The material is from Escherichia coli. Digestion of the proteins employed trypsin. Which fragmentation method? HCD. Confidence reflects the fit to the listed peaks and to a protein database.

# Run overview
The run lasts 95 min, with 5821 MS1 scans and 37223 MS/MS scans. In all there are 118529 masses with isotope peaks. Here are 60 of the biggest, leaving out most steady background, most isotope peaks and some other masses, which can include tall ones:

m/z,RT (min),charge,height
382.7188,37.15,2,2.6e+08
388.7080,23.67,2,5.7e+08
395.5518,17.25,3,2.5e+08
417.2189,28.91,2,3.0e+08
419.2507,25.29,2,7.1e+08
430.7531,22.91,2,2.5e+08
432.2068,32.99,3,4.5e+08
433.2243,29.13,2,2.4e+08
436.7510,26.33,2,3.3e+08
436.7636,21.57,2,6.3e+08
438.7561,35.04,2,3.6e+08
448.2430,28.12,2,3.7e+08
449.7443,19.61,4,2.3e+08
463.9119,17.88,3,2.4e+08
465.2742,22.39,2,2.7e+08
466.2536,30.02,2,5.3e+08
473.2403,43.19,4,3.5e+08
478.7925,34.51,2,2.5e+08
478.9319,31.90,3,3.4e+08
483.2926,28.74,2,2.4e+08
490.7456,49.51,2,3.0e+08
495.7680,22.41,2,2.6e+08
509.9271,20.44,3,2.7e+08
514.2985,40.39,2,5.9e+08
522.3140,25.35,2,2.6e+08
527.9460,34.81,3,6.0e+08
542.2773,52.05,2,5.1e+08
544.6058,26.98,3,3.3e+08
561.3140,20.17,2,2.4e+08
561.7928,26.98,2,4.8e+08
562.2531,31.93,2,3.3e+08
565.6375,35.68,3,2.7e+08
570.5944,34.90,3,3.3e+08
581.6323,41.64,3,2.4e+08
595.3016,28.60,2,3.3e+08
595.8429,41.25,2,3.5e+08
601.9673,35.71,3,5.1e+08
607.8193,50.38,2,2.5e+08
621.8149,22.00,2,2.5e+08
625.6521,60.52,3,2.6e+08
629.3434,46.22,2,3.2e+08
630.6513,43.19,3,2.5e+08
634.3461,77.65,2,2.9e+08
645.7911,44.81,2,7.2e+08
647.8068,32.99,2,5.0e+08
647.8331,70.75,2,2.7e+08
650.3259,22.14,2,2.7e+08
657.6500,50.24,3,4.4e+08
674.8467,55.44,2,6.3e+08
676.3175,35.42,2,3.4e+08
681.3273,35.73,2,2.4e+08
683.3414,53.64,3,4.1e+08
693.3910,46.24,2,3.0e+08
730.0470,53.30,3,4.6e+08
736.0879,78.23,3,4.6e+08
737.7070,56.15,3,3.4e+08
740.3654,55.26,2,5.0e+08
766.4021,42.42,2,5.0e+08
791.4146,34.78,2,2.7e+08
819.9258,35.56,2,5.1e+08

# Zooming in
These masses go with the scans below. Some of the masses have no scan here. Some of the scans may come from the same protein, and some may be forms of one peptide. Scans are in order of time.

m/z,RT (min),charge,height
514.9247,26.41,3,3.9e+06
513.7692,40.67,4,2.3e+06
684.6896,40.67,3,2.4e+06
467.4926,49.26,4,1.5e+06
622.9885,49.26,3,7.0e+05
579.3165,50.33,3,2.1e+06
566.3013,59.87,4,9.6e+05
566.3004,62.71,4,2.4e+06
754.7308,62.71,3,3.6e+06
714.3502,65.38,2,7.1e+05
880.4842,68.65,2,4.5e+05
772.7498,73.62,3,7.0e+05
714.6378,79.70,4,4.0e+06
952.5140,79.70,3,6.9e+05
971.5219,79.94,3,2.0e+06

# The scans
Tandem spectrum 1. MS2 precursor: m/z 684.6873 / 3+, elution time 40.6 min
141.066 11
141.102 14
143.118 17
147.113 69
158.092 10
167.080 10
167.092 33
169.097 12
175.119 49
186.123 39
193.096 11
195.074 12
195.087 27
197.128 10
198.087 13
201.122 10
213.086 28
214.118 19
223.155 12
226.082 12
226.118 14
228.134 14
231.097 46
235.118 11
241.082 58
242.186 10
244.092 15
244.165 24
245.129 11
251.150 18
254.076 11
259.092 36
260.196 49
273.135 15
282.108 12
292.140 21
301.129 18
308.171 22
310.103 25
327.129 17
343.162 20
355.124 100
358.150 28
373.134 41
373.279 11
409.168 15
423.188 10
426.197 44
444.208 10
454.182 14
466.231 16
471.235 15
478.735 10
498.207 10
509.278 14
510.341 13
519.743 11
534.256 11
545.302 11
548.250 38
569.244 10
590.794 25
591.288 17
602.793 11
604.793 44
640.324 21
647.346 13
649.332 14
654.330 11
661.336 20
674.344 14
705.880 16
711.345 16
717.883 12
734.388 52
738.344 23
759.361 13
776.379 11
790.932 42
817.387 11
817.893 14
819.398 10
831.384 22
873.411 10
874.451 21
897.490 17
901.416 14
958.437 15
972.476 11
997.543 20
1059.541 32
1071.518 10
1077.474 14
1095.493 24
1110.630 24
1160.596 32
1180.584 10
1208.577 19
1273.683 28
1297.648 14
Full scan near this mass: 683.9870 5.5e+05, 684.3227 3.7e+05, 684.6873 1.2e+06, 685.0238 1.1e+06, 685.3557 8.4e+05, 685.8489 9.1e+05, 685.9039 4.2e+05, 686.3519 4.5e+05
Call: EENVIGHYITDRDHIIK
Est. probability: 0.99
Source protein: Oxidoreductase YdhF (ydhF, P76187)
Explained peaks:
147.113 → y(1)
260.196 → y(2)
373.279 → y(3)
510.341 → y(4)
997.543 → y(8)
1110.630 → y(9)
1273.683 → y(10)
705.880 → y(11)^2+
734.388 → y(12)^2+
790.932 → y(13)^2+
897.490 → y(15)^2+
259.092 → b(2)
373.134 → b(3)
242.186 → y(2)-H2O
241.082 → b(2)-H2O
355.124 → b(3)-H2O
519.743 → b(9)-NH3^2+
831.384 → b(14)-H2O^2+
231.097 → a(2)
308.171 → int. IGH
343.162 → int. ENV
358.150 → int. GHY
471.235 → int. IGHY

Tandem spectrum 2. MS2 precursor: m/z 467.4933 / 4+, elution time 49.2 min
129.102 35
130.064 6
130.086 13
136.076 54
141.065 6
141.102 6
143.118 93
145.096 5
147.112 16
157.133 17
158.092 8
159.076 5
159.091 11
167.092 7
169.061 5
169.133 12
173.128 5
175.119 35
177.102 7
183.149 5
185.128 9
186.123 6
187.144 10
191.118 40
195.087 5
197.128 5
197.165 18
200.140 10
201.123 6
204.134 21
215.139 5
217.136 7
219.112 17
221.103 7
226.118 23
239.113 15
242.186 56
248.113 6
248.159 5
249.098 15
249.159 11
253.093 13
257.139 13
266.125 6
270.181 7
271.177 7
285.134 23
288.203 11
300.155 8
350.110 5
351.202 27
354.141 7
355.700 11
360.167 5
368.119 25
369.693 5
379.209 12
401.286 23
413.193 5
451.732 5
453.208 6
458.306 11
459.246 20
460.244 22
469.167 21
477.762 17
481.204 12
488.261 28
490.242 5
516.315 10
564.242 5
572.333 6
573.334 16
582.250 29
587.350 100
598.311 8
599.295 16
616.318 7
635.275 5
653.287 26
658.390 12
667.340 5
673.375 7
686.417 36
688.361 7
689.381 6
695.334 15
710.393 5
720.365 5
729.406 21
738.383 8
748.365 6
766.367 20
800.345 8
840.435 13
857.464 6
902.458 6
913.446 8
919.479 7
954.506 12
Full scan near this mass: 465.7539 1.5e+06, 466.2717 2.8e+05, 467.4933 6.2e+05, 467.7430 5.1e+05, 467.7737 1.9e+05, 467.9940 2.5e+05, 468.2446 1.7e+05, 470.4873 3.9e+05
Call: FALTHDDLPQLQHFGK
Est. probability: 0.99
Source protein: Pyridoxal phosphate phosphatase YbhA (ybhA, P21829)
Explained peaks:
147.112 → y(1)
204.134 → y(2)
351.202 → y(3)
488.261 → y(4)
616.318 → y(5)
729.406 → y(6)
857.464 → y(7)
954.506 → y(8)
477.762 → y(8)^2+
219.112 → b(2)
913.446 → b(8)
129.102 → y(1)-H2O
130.086 → y(1)-NH3
186.123 → y(2)-H2O
599.295 → y(5)-NH3
840.435 → y(7)-NH3
191.118 → a(2)

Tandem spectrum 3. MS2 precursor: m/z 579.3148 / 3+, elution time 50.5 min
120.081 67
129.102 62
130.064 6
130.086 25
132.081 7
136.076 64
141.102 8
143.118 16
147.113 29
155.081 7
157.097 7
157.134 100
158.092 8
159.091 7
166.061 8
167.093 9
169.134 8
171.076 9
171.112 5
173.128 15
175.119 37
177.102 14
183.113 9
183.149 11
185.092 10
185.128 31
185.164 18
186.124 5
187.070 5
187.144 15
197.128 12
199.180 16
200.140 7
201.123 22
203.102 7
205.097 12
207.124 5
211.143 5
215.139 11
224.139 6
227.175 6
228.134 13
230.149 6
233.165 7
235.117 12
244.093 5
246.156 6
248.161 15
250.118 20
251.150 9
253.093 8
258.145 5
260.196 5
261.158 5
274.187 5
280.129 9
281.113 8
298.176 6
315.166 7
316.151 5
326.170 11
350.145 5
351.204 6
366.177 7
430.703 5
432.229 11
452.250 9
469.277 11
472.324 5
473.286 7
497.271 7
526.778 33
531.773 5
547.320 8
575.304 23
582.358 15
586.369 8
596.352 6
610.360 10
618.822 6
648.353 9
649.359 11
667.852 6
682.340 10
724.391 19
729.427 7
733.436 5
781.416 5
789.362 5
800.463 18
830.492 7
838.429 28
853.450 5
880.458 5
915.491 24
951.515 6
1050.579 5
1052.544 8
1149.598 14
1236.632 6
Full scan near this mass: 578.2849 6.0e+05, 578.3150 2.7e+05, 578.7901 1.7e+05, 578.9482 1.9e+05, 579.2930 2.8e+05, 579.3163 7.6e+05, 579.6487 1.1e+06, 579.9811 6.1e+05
Call: ALTTISPHDAQELIAR
Est. probability: 0.99
Source protein: Thiosulfate sulfurtransferase YgaP (ygaP, P55734)
Explained peaks:
175.119 → y(1)
246.156 → y(2)
472.324 → y(4)
729.427 → y(6)
800.463 → y(7)
915.491 → y(8)
1052.544 → y(9)
526.778 → y(9)^2+
1149.598 → y(10)
575.304 → y(10)^2+
1236.632 → y(11)
618.822 → y(11)^2+
185.128 → b(2)
781.416 → b(15)^2+
158.092 → y(1)-NH3
157.134 → a(2)
298.176 → int. ISP
350.145 → int. PHD

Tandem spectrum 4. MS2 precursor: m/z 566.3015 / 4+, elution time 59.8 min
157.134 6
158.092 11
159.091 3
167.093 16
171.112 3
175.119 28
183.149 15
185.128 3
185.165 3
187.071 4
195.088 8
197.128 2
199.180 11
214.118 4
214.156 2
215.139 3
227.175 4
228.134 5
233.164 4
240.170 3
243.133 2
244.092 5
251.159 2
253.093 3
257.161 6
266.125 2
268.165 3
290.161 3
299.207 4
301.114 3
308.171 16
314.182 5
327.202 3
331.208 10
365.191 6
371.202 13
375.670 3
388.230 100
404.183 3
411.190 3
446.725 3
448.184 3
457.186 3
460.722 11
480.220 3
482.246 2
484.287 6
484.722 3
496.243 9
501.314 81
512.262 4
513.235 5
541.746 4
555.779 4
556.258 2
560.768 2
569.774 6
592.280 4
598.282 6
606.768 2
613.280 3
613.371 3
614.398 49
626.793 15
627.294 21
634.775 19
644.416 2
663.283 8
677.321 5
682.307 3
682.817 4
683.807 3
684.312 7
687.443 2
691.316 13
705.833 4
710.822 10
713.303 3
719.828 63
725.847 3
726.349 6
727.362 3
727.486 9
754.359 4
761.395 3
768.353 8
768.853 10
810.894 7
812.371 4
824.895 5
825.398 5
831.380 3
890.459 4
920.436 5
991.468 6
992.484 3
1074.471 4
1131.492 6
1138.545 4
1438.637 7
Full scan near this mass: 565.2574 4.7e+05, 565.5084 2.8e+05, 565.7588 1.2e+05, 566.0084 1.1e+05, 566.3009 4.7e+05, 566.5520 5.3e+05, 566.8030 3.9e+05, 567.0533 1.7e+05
Call: IGHGFDVH(cam)AFGGEGPIIIGGVR
Est. probability: 0.85
Source protein: 2-C-methyl-D-erythritol 2,4-cyclodiphosphate synthase (ispF, P62618)
Explained peaks:
175.119 → y(1)
331.208 → y(3)
388.230 → y(4)
501.314 → y(5)
251.159 → y(5)^2+
614.398 → y(6)
727.486 → y(7)
171.112 → b(2)
308.171 → b(3)
365.191 → b(4)
512.262 → b(5)
627.294 → b(6)
726.349 → b(7)
920.436 → b(8)
460.722 → b(8)^2+
991.468 → b(9)
496.243 → b(9)^2+
1138.545 → b(10)
569.774 → b(10)^2+
598.282 → b(11)^2+
626.793 → b(12)^2+
691.316 → b(13)^2+
1438.637 → b(14)
719.828 → b(14)^2+
480.220 → b(14)^3+
768.353 → b(15)^2+
824.895 → b(16)^2+
158.092 → y(1)-NH3
257.161 → y(2)-NH3
314.182 → y(3)-NH3
371.202 → y(4)-NH3
484.287 → y(5)-NH3
290.161 → b(3)-H2O
560.768 → b(10)-H2O^2+
682.307 → b(13)-H2O^2+
710.822 → b(14)-H2O^2+
167.093 → int. GH-CO
187.071 → int. GE
195.088 → int. GH
199.180 → int. II-CO
214.118 → int. GGV
227.175 → int. II
228.134 → int. IGG
244.092 → int. GGE
266.125 → int. H(cam)A
268.165 → int. GPI
301.114 → int. GGEG
327.202 → int. IGGV
457.186 → int. HGFD
768.853 → b(15)^2+ M+1
825.398 → b(16)^2+ M+1

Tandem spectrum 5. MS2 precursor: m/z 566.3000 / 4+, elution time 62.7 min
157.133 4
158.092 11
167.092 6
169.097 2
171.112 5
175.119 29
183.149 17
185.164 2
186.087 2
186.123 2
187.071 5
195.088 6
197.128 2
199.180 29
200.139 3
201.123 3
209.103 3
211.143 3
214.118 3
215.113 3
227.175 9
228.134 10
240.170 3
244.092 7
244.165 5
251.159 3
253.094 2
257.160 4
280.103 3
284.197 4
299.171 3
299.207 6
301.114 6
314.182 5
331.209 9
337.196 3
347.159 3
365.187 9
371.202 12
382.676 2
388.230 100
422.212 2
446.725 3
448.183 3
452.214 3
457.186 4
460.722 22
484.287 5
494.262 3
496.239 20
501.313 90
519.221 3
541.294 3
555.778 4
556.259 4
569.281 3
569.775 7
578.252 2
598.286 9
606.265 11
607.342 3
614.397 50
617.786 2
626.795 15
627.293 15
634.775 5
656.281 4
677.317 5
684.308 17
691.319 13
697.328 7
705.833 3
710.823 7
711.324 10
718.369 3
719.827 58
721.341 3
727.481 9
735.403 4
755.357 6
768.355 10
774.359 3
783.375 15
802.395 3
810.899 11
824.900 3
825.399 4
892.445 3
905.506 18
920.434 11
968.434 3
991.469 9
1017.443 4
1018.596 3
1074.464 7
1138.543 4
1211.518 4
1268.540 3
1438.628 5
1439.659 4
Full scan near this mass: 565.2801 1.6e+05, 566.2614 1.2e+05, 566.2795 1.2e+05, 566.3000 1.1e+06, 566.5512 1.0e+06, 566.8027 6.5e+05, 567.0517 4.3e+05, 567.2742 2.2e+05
Same precursor as scan 4, but 3 min later. A modification may sit on another residue here, which would move the fragments between the two sites. Shared peaks include that scan's b(16)^2+, y(1), y(3), y(4), y(5), y(5)^2+, y(6) and y(7).
Call: (cam)-IGHGFDVHAFGGEGPIIIGGVR
Est. probability: 0.80
Alternative assignments: IGH(cam)GFDVHAFGGEGPIIIGGVR (confidence 0.05)
Source protein: 2-C-methyl-D-erythritol 2,4-cyclodiphosphate synthase (ispF, P62618)
Explained peaks for the first candidate:
175.119 → y(1)
331.209 → y(3)
388.230 → y(4)
501.313 → y(5)
251.159 → y(5)^2+
614.397 → y(6)
727.481 → y(7)
171.112 → b(1)
228.134 → b(2)
365.187 → b(3)
422.212 → b(4)
569.281 → b(5)
684.308 → b(6)
783.375 → b(7)
920.434 → b(8)
460.722 → b(8)^2+
991.469 → b(9)
496.239 → b(9)^2+
1138.543 → b(10)
569.775 → b(10)^2+
598.286 → b(11)^2+
626.795 → b(12)^2+
691.319 → b(13)^2+
719.827 → b(14)^2+
768.355 → b(15)^2+
824.900 → b(16)^2+
158.092 → y(1)-NH3
257.160 → y(2)-NH3
314.182 → y(3)-NH3
371.202 → y(4)-NH3
484.287 → y(5)-NH3
617.786 → b(12)-H2O^2+
710.823 → b(14)-H2O^2+
200.139 → a(2)
337.196 → a(3)
892.445 → a(8)
167.092 → int. GH-CO
183.149 → int. PI-CO
187.071 → int. GE
195.088 → int. GH
199.180 → int. II-CO
209.103 → int. HA
211.143 → int. PI
214.118 → int. GGV
227.175 → int. II
244.092 → int. GGE
284.197 → int. IIG
301.114 → int. GGEG
457.186 → int. HGFD
627.293 → b(12)^2+ M+1
711.324 → b(14)-H2O^2+ M+1
825.399 → b(16)^2+ M+1

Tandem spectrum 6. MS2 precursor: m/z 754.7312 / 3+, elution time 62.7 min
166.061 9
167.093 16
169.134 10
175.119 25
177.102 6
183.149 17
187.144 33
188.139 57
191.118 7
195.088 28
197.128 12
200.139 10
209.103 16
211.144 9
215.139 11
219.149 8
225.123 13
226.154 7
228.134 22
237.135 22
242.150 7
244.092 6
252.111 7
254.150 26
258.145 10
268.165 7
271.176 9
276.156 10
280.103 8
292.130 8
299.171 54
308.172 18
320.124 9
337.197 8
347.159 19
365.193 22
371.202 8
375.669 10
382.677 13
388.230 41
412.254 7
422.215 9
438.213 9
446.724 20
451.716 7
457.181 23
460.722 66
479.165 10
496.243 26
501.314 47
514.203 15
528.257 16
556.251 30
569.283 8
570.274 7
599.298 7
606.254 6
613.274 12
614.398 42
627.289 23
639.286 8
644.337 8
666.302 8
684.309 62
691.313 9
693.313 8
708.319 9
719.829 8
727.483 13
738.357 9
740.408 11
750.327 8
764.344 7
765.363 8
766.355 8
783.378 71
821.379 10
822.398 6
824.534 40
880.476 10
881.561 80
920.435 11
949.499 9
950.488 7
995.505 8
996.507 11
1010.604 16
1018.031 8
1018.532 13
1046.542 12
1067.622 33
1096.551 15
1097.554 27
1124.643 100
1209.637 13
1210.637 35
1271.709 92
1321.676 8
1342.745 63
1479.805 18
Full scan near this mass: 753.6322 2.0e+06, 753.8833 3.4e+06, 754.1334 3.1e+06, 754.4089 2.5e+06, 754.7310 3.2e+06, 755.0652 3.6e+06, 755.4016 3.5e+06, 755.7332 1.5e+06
The same neutral mass as scan 4, at another charge, but 3 min later. A modification may sit on another residue here, which would move the fragments between the two sites. Shared peaks include scan 4's b(9)^2+, b(13)^2+, b(14)^2+, y(1), y(4), y(5), y(6) and y(7).
Call: (cam)-IGHGFDVHAFGGEGPIIIGGVR
Est. probability: 0.90
Source protein: 2-C-methyl-D-erythritol 2,4-cyclodiphosphate synthase (ispF, P62618)
Explained peaks:
175.119 → y(1)
388.230 → y(4)
501.314 → y(5)
614.398 → y(6)
727.483 → y(7)
824.534 → y(8)
881.561 → y(9)
1010.604 → y(10)
1067.622 → y(11)
1124.643 → y(12)
1271.709 → y(13)
1342.745 → y(14)
1479.805 → y(15)
740.408 → y(15)^2+
949.499 → y(19)^2+
1018.031 → y(20)^2+
1046.542 → y(21)^2+
228.134 → b(2)
365.193 → b(3)
422.215 → b(4)
569.283 → b(5)
684.309 → b(6)
783.378 → b(7)
920.435 → b(8)
460.722 → b(8)^2+
496.243 → b(9)^2+
691.313 → b(13)^2+
719.829 → b(14)^2+
371.202 → y(4)-NH3
666.302 → b(6)-H2O
765.363 → b(7)-H2O
451.716 → b(8)-H2O^2+
200.139 → a(2)
337.197 → a(3)
167.093 → int. GH-CO
183.149 → int. PI-CO
195.088 → int. GH
209.103 → int. HA
211.144 → int. PI
237.135 → int. VH
244.092 → int. GGE
252.111 → int. GHG
268.165 → int. GPI
308.172 → int. VHA
320.124 → int. GFD
457.181 → int. HGFD
1018.532 → y(20)^2+ M+1

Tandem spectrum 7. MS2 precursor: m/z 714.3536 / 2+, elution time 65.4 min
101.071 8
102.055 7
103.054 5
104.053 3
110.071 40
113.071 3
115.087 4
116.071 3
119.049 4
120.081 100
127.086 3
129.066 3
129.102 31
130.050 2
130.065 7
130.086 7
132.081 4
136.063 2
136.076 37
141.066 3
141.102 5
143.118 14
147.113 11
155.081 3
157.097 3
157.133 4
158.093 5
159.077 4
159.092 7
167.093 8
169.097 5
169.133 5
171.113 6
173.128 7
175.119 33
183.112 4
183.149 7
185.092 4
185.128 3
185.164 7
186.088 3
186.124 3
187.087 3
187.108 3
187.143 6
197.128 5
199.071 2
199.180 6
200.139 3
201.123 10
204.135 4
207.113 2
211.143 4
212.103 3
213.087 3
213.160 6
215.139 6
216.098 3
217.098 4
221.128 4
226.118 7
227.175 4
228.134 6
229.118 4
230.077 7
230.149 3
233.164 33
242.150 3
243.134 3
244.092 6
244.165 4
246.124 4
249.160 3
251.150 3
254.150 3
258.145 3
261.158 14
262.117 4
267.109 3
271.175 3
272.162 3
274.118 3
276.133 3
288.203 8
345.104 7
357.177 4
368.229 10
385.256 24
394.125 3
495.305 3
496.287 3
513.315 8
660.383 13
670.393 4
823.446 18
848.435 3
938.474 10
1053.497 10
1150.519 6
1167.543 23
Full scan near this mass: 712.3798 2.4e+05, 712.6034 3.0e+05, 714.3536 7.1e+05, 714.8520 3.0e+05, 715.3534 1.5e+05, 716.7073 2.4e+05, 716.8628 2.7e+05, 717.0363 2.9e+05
Call: LFNDDYFQPLR
Est. probability: 0.99
Source protein: Oxidoreductase YdhF (ydhF, P76187)
Explained peaks:
175.119 → y(1)
288.203 → y(2)
385.256 → y(3)
513.315 → y(4)
660.383 → y(5)
823.446 → y(6)
938.474 → y(7)
1053.497 → y(8)
1167.543 → y(9)
261.158 → b(2)
158.093 → y(1)-NH3
271.175 → y(2)-NH3
368.229 → y(3)-NH3
495.305 → y(4)-H2O
496.287 → y(4)-NH3
1150.519 → y(9)-NH3
233.164 → a(2)
183.149 → int. PL-CO
211.143 → int. PL
226.118 → int. QP
230.077 → int. ND
262.117 → int. FN
276.133 → int. FQ
345.104 → int. NDD
394.125 → int. DDY
101.071 → Imm-Q
120.081 → Imm-F
136.076 → Imm-Y

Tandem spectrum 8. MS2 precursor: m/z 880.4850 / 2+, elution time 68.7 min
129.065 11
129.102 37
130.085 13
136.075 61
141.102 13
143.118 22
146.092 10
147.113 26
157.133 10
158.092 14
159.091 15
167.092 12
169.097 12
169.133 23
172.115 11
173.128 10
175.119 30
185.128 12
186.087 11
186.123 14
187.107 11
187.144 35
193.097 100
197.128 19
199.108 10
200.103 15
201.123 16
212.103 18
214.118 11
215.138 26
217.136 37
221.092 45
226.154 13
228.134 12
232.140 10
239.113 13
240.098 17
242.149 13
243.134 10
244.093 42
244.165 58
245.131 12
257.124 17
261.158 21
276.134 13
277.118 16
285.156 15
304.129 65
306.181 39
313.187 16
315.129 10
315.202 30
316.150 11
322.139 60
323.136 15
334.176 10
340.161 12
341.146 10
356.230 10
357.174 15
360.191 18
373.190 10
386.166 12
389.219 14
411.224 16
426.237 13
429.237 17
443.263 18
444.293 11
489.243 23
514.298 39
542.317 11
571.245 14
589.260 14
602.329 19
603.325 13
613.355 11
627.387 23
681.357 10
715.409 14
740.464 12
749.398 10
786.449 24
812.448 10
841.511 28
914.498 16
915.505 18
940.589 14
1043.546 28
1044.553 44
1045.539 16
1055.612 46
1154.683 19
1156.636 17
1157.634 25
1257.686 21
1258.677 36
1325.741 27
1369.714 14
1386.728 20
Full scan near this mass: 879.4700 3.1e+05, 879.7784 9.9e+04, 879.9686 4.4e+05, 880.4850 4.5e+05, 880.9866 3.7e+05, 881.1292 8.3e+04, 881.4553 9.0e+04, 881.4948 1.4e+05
Call: GYTLGNVDVTIIAQAPK
Est. probability: 0.99
Source protein: 2-C-methyl-D-erythritol 2,4-cyclodiphosphate synthase (ispF, P62618)
Explained peaks:
147.113 → y(1)
244.165 → y(2)
315.202 → y(3)
443.263 → y(4)
514.298 → y(5)
627.387 → y(6)
740.464 → y(7)
841.511 → y(8)
940.589 → y(9)
1055.612 → y(10)
1154.683 → y(11)
1325.741 → y(13)
221.092 → b(2)
322.139 → b(3)
129.102 → y(1)-H2O
130.085 → y(1)-NH3
226.154 → y(2)-H2O
426.237 → y(4)-NH3
304.129 → b(3)-H2O
589.260 → b(6)-NH3
193.097 → a(2)
285.156 → int. LGN
313.187 → int. IAQ
316.150 → int. DVT
386.166 → int. GNVD
429.237 → int. DVTI
136.075 → Imm-Y

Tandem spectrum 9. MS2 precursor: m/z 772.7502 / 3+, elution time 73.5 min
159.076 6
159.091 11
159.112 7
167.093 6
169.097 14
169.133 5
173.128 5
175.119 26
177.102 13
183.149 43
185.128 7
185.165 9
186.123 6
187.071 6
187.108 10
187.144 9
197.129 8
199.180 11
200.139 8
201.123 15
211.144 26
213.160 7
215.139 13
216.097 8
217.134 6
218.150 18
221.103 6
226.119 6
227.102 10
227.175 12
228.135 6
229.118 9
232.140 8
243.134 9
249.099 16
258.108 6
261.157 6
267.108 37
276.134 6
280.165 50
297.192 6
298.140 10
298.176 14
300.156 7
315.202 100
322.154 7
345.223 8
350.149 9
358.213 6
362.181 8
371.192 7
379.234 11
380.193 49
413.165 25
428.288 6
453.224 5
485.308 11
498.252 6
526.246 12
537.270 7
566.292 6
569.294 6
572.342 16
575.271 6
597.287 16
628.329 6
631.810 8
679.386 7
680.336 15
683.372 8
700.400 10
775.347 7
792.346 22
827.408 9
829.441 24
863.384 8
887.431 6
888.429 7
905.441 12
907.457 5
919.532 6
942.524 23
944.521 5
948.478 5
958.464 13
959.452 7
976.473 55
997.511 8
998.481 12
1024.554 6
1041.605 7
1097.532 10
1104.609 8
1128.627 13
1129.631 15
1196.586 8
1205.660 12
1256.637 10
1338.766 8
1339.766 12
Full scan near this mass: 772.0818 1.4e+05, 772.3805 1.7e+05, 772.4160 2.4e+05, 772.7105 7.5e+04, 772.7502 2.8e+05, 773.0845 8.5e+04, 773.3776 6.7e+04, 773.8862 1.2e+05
Call: EHIPEADLAPLSVLEQSGLPAK via the M+2 peak
Est. probability: 0.99
Source protein: Thiosulfate sulfurtransferase YgaP (ygaP, P55734)
Explained peaks:
218.150 → y(2)
315.202 → y(3)
428.288 → y(4)
485.308 → y(5)
572.342 → y(6)
700.400 → y(7)
829.441 → y(8)
942.524 → y(9)
1041.605 → y(10)
1128.627 → y(11)
1338.766 → y(13)
267.108 → b(2)
380.193 → b(3)
792.346 → b(7)
905.441 → b(8)
453.224 → b(8)^2+
976.473 → b(9)
537.270 → b(10)^2+
200.139 → y(2)-H2O
201.123 → y(2)-NH3
297.192 → y(3)-H2O
298.176 → y(3)-NH3
683.372 → y(7)-NH3
249.099 → b(2)-H2O
362.181 → b(3)-H2O
887.431 → b(8)-H2O
958.464 → b(9)-H2O
948.478 → a(9)
159.076 → int. AD-CO
159.112 → int. SV-CO
169.097 → int. AP
183.149 → int. IP-CO
185.128 → int. LA
185.165 → int. VL-CO
187.071 → int. AD
187.108 → int. SV
211.144 → int. IP
213.160 → int. VL
215.139 → int. LE-CO
216.097 → int. QS
227.102 → int. PE
229.118 → int. DL
243.134 → int. LE
258.108 → int. EQ
298.140 → int. PEA
300.156 → int. ADL
371.192 → int. LEQ
413.165 → int. PEAD
597.287 → int. PEADLA
888.429 → b(8)-H2O M+1
1129.631 → y(11) M+1
1339.766 → y(13) M+1

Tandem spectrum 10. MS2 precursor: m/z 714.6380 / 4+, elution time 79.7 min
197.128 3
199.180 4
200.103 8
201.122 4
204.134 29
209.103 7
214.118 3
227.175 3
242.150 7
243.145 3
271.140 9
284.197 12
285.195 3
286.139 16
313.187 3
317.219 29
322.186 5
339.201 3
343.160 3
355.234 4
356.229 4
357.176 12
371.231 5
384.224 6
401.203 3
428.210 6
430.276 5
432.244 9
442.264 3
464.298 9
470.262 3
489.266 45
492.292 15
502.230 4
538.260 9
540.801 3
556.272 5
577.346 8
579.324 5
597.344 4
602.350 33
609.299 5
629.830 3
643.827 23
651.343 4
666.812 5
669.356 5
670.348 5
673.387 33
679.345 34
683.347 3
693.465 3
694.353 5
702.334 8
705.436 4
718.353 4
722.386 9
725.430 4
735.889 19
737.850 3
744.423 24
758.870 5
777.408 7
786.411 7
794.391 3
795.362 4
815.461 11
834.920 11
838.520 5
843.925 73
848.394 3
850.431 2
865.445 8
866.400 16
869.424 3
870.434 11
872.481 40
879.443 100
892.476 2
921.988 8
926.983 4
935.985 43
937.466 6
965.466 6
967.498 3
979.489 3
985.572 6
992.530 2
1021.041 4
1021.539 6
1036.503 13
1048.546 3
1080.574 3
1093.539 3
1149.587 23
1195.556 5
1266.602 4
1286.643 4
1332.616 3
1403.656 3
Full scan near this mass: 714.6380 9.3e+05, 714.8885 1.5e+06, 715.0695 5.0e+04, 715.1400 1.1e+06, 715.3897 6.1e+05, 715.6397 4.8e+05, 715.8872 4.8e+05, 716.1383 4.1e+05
Call: GLLAHSDGDVALHALTDALLGAAALGDIGK
Est. probability: 0.99
Source protein: 2-C-methyl-D-erythritol 2,4-cyclodiphosphate synthase (ispF, P62618)
Explained peaks:
204.134 → y(2)
317.219 → y(3)
432.244 → y(4)
489.266 → y(5)
602.350 → y(6)
673.387 → y(7)
744.423 → y(8)
815.461 → y(9)
872.481 → y(10)
985.572 → y(11)
284.197 → b(3)
355.234 → b(4)
492.292 → b(5)
579.324 → b(6)
694.353 → b(7)
866.400 → b(9)
965.466 → b(10)
1036.503 → b(11)
1149.587 → b(12)
1286.643 → b(13)
643.827 → b(13)^2+
679.345 → b(14)^2+
735.889 → b(15)^2+
786.411 → b(16)^2+
843.925 → b(17)^2+
879.443 → b(18)^2+
935.985 → b(19)^2+
992.530 → b(20)^2+
1021.041 → b(21)^2+
848.394 → b(9)-H2O
777.408 → b(16)-H2O^2+
834.920 → b(17)-H2O^2+
870.434 → b(18)-H2O^2+
926.983 → b(19)-H2O^2+
464.298 → a(5)
199.180 → int. LL-CO
200.103 → int. GAA
209.103 → int. AH
214.118 → int. AAA
227.175 → int. LL
242.150 → int. LGA
271.140 → int. GAAA
286.139 → int. DVA
313.187 → int. LGAA
322.186 → int. LAH
343.160 → int. GDVA
357.176 → int. ALGD
401.203 → int. ALTD
1021.539 → b(21)^2+ M+1

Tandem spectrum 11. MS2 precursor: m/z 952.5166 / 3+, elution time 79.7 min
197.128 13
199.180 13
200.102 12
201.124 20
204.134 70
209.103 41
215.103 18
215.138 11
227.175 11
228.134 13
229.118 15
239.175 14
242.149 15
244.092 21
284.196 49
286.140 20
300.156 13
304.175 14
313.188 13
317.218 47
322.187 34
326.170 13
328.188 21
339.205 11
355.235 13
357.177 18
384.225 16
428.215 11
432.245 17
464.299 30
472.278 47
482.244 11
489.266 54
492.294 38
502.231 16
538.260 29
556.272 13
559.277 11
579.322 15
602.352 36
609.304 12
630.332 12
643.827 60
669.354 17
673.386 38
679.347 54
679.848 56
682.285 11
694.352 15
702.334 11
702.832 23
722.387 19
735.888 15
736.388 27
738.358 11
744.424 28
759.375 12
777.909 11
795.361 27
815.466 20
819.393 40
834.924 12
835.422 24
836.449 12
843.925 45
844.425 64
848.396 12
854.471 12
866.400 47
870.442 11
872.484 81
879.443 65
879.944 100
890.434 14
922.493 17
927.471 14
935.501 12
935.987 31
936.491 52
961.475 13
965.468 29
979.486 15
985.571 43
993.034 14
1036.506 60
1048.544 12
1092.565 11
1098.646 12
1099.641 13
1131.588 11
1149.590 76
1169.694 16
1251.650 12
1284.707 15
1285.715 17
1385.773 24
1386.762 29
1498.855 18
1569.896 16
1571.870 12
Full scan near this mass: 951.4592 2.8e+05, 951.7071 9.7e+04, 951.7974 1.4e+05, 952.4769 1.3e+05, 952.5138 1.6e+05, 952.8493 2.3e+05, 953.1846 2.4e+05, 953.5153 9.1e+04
Same neutral mass as scan 10, in a different charge state and at about the same time. Recurring here: scan 10's y(4), y(5), y(6), y(7), y(8), y(9), y(10) and y(11).
Call: GLLAHSDGDVALHALTDALLGAAALGDIGK
Est. probability: 0.99
Source protein: 2-C-methyl-D-erythritol 2,4-cyclodiphosphate synthase (ispF, P62618)
Explained peaks:
204.134 → y(2)
317.218 → y(3)
432.245 → y(4)
489.266 → y(5)
602.352 → y(6)
673.386 → y(7)
744.424 → y(8)
815.466 → y(9)
872.484 → y(10)
985.571 → y(11)
1098.646 → y(12)
1169.694 → y(13)
1284.707 → y(14)
1385.773 → y(15)
1498.855 → y(16)
1569.896 → y(17)
284.196 → b(3)
355.235 → b(4)
492.294 → b(5)
579.322 → b(6)
694.352 → b(7)
866.400 → b(9)
965.468 → b(10)
1036.506 → b(11)
1149.590 → b(12)
643.827 → b(13)^2+
679.347 → b(14)^2+
735.888 → b(15)^2+
843.925 → b(17)^2+
879.443 → b(18)^2+
935.987 → b(19)^2+
854.471 → y(10)-H2O
848.396 → b(9)-H2O
1131.588 → b(12)-H2O
834.924 → b(17)-H2O^2+
870.442 → b(18)-H2O^2+
464.299 → a(5)
197.128 → int. LT-H2O
199.180 → int. LL-CO
200.102 → int. GAA
201.124 → int. DI-CO
209.103 → int. AH
215.103 → int. DV
215.138 → int. LT
227.175 → int. LL
229.118 → int. DI
242.149 → int. LGA
286.140 → int. DVA
300.156 → int. DAL
313.188 → int. LGAA
322.187 → int. LAH
357.177 → int. ALGD
679.848 → b(14)^2+ M+1
835.422 → b(17)-H2O^2+ M+1
844.425 → b(17)^2+ M+1
879.944 → b(18)^2+ M+1
936.491 → b(19)^2+ M+1
1099.641 → y(12) M+1
1285.715 → y(14) M+1

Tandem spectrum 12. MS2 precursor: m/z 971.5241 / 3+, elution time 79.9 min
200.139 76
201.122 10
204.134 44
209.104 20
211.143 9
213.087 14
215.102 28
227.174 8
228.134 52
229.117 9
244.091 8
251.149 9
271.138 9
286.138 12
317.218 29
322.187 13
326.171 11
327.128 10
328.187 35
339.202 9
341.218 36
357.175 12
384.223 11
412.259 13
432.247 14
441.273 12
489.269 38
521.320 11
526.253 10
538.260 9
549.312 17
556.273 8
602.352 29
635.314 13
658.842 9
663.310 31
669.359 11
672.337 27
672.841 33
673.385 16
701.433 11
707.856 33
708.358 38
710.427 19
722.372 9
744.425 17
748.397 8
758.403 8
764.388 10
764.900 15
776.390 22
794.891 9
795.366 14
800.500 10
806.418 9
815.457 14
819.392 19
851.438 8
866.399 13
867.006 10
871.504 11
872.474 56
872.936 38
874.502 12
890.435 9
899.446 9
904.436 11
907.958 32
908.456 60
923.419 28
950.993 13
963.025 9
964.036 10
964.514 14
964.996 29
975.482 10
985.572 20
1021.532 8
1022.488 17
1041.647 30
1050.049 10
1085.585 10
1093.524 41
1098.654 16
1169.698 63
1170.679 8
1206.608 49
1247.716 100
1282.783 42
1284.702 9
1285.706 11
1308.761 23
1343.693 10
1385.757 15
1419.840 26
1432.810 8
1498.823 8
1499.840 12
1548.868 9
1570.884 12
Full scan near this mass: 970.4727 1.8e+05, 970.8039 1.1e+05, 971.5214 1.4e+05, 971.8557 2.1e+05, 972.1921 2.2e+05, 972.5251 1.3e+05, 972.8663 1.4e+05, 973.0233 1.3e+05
Against scan 11, this peptide measures about 57.02 Da heavier. The peaks in common include that scan's y(9), y(10), y(11), y(12), y(13), y(14), y(15) and y(16). Moved by the same mass: scan 11's b(3) to 341.218, b(4) to 412.259, b(5) to 549.312, b(9) to 923.419, b(10) to 1022.488.
Call: (cam)-GLLAHSDGDVALHALTDALLGAAALGDIGK
Est. probability: 0.75
Source protein: 2-C-methyl-D-erythritol 2,4-cyclodiphosphate synthase (ispF, P62618), if the peptide is right
Explained peaks:
204.134 → y(2)
317.218 → y(3)
432.247 → y(4)
489.269 → y(5)
602.352 → y(6)
673.385 → y(7)
744.425 → y(8)
815.457 → y(9)
872.474 → y(10)
985.572 → y(11)
1098.654 → y(12)
1169.698 → y(13)
1284.702 → y(14)
1385.757 → y(15)
1498.823 → y(16)
228.134 → b(2)
341.218 → b(3)
412.259 → b(4)
549.312 → b(5)
923.419 → b(9)
1022.488 → b(10)
1093.524 → b(11)
1206.608 → b(12)
1343.693 → b(13)
672.337 → b(13)^2+
707.856 → b(14)^2+
764.388 → b(15)^2+
907.958 → b(18)^2+
964.514 → b(19)^2+
328.187 → y(7)-H2O^2+
538.260 → b(11)-H2O^2+
200.139 → a(2)
521.320 → a(5)
201.122 → int. DI-CO
209.104 → int. AH
215.102 → int. DV
227.174 → int. LL
229.117 → int. DI
251.149 → int. LH
271.138 → int. GAAA
286.138 → int. DVA
322.187 → int. LAH
357.175 → int. ALGD
672.841 → b(13)^2+ M+1
708.358 → b(14)^2+ M+1
908.456 → b(18)^2+ M+1
1285.706 → y(14) M+1

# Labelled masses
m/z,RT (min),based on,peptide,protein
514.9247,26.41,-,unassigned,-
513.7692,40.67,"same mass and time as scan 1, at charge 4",EENVIGHYITDRDHIIK,ydhF
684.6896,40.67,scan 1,EENVIGHYITDRDHIIK,ydhF
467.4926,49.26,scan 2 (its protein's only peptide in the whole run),FALTHDDLPQLQHFGK,ybhA (rests on one peptide)
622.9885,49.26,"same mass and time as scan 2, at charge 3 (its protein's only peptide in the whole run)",FALTHDDLPQLQHFGK,ybhA (rests on one peptide)
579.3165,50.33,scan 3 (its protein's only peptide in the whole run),ALTTISPHDAQELIAR,ygaP (rests on one peptide)
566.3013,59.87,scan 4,IGHGFDVH(cam)AFGGEGPIIIGGVR,ispF
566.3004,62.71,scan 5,(cam)-IGHGFDVHAFGGEGPIIIGGVR (site uncertain),ispF
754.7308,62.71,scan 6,(cam)-IGHGFDVHAFGGEGPIIIGGVR,ispF
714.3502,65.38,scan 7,LFNDDYFQPLR,ydhF
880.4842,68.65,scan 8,GYTLGNVDVTIIAQAPK,ispF
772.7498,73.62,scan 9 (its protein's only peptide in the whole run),EHIPEADLAPLSVLEQSGLPAK via the M+2 peak,ygaP (rests on one peptide)
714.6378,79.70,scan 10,GLLAHSDGDVALHALTDALLGAAALGDIGK,ispF
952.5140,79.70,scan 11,GLLAHSDGDVALHALTDALLGAAALGDIGK,ispF
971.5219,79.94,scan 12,(cam)-GLLAHSDGDVALHALTDALLGAAALGDIGK (uncertain),"ispF, if the peptide is right"

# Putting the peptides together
- Scans 1 and 7: 2 peptides of Oxidoreductase YdhF (ydhF, P76187). These scans cover residues 92-108 and 217-227 of its 298 residues.
- Scans 3 and 9: 2 peptides of Thiosulfate sulfurtransferase YgaP (ygaP, P55734). These scans cover residues 2-17 and 33-54 of its 174 residues.
- Scans 4, 5, 6, 8, 10 and 11: 3 peptides of 2-C-methyl-D-erythritol 2,4-cyclodiphosphate synthase (ispF, P62618). These scans cover residues 3-24, 30-59 and 88-104 of its 159 residues. Scan 12 may belong here too.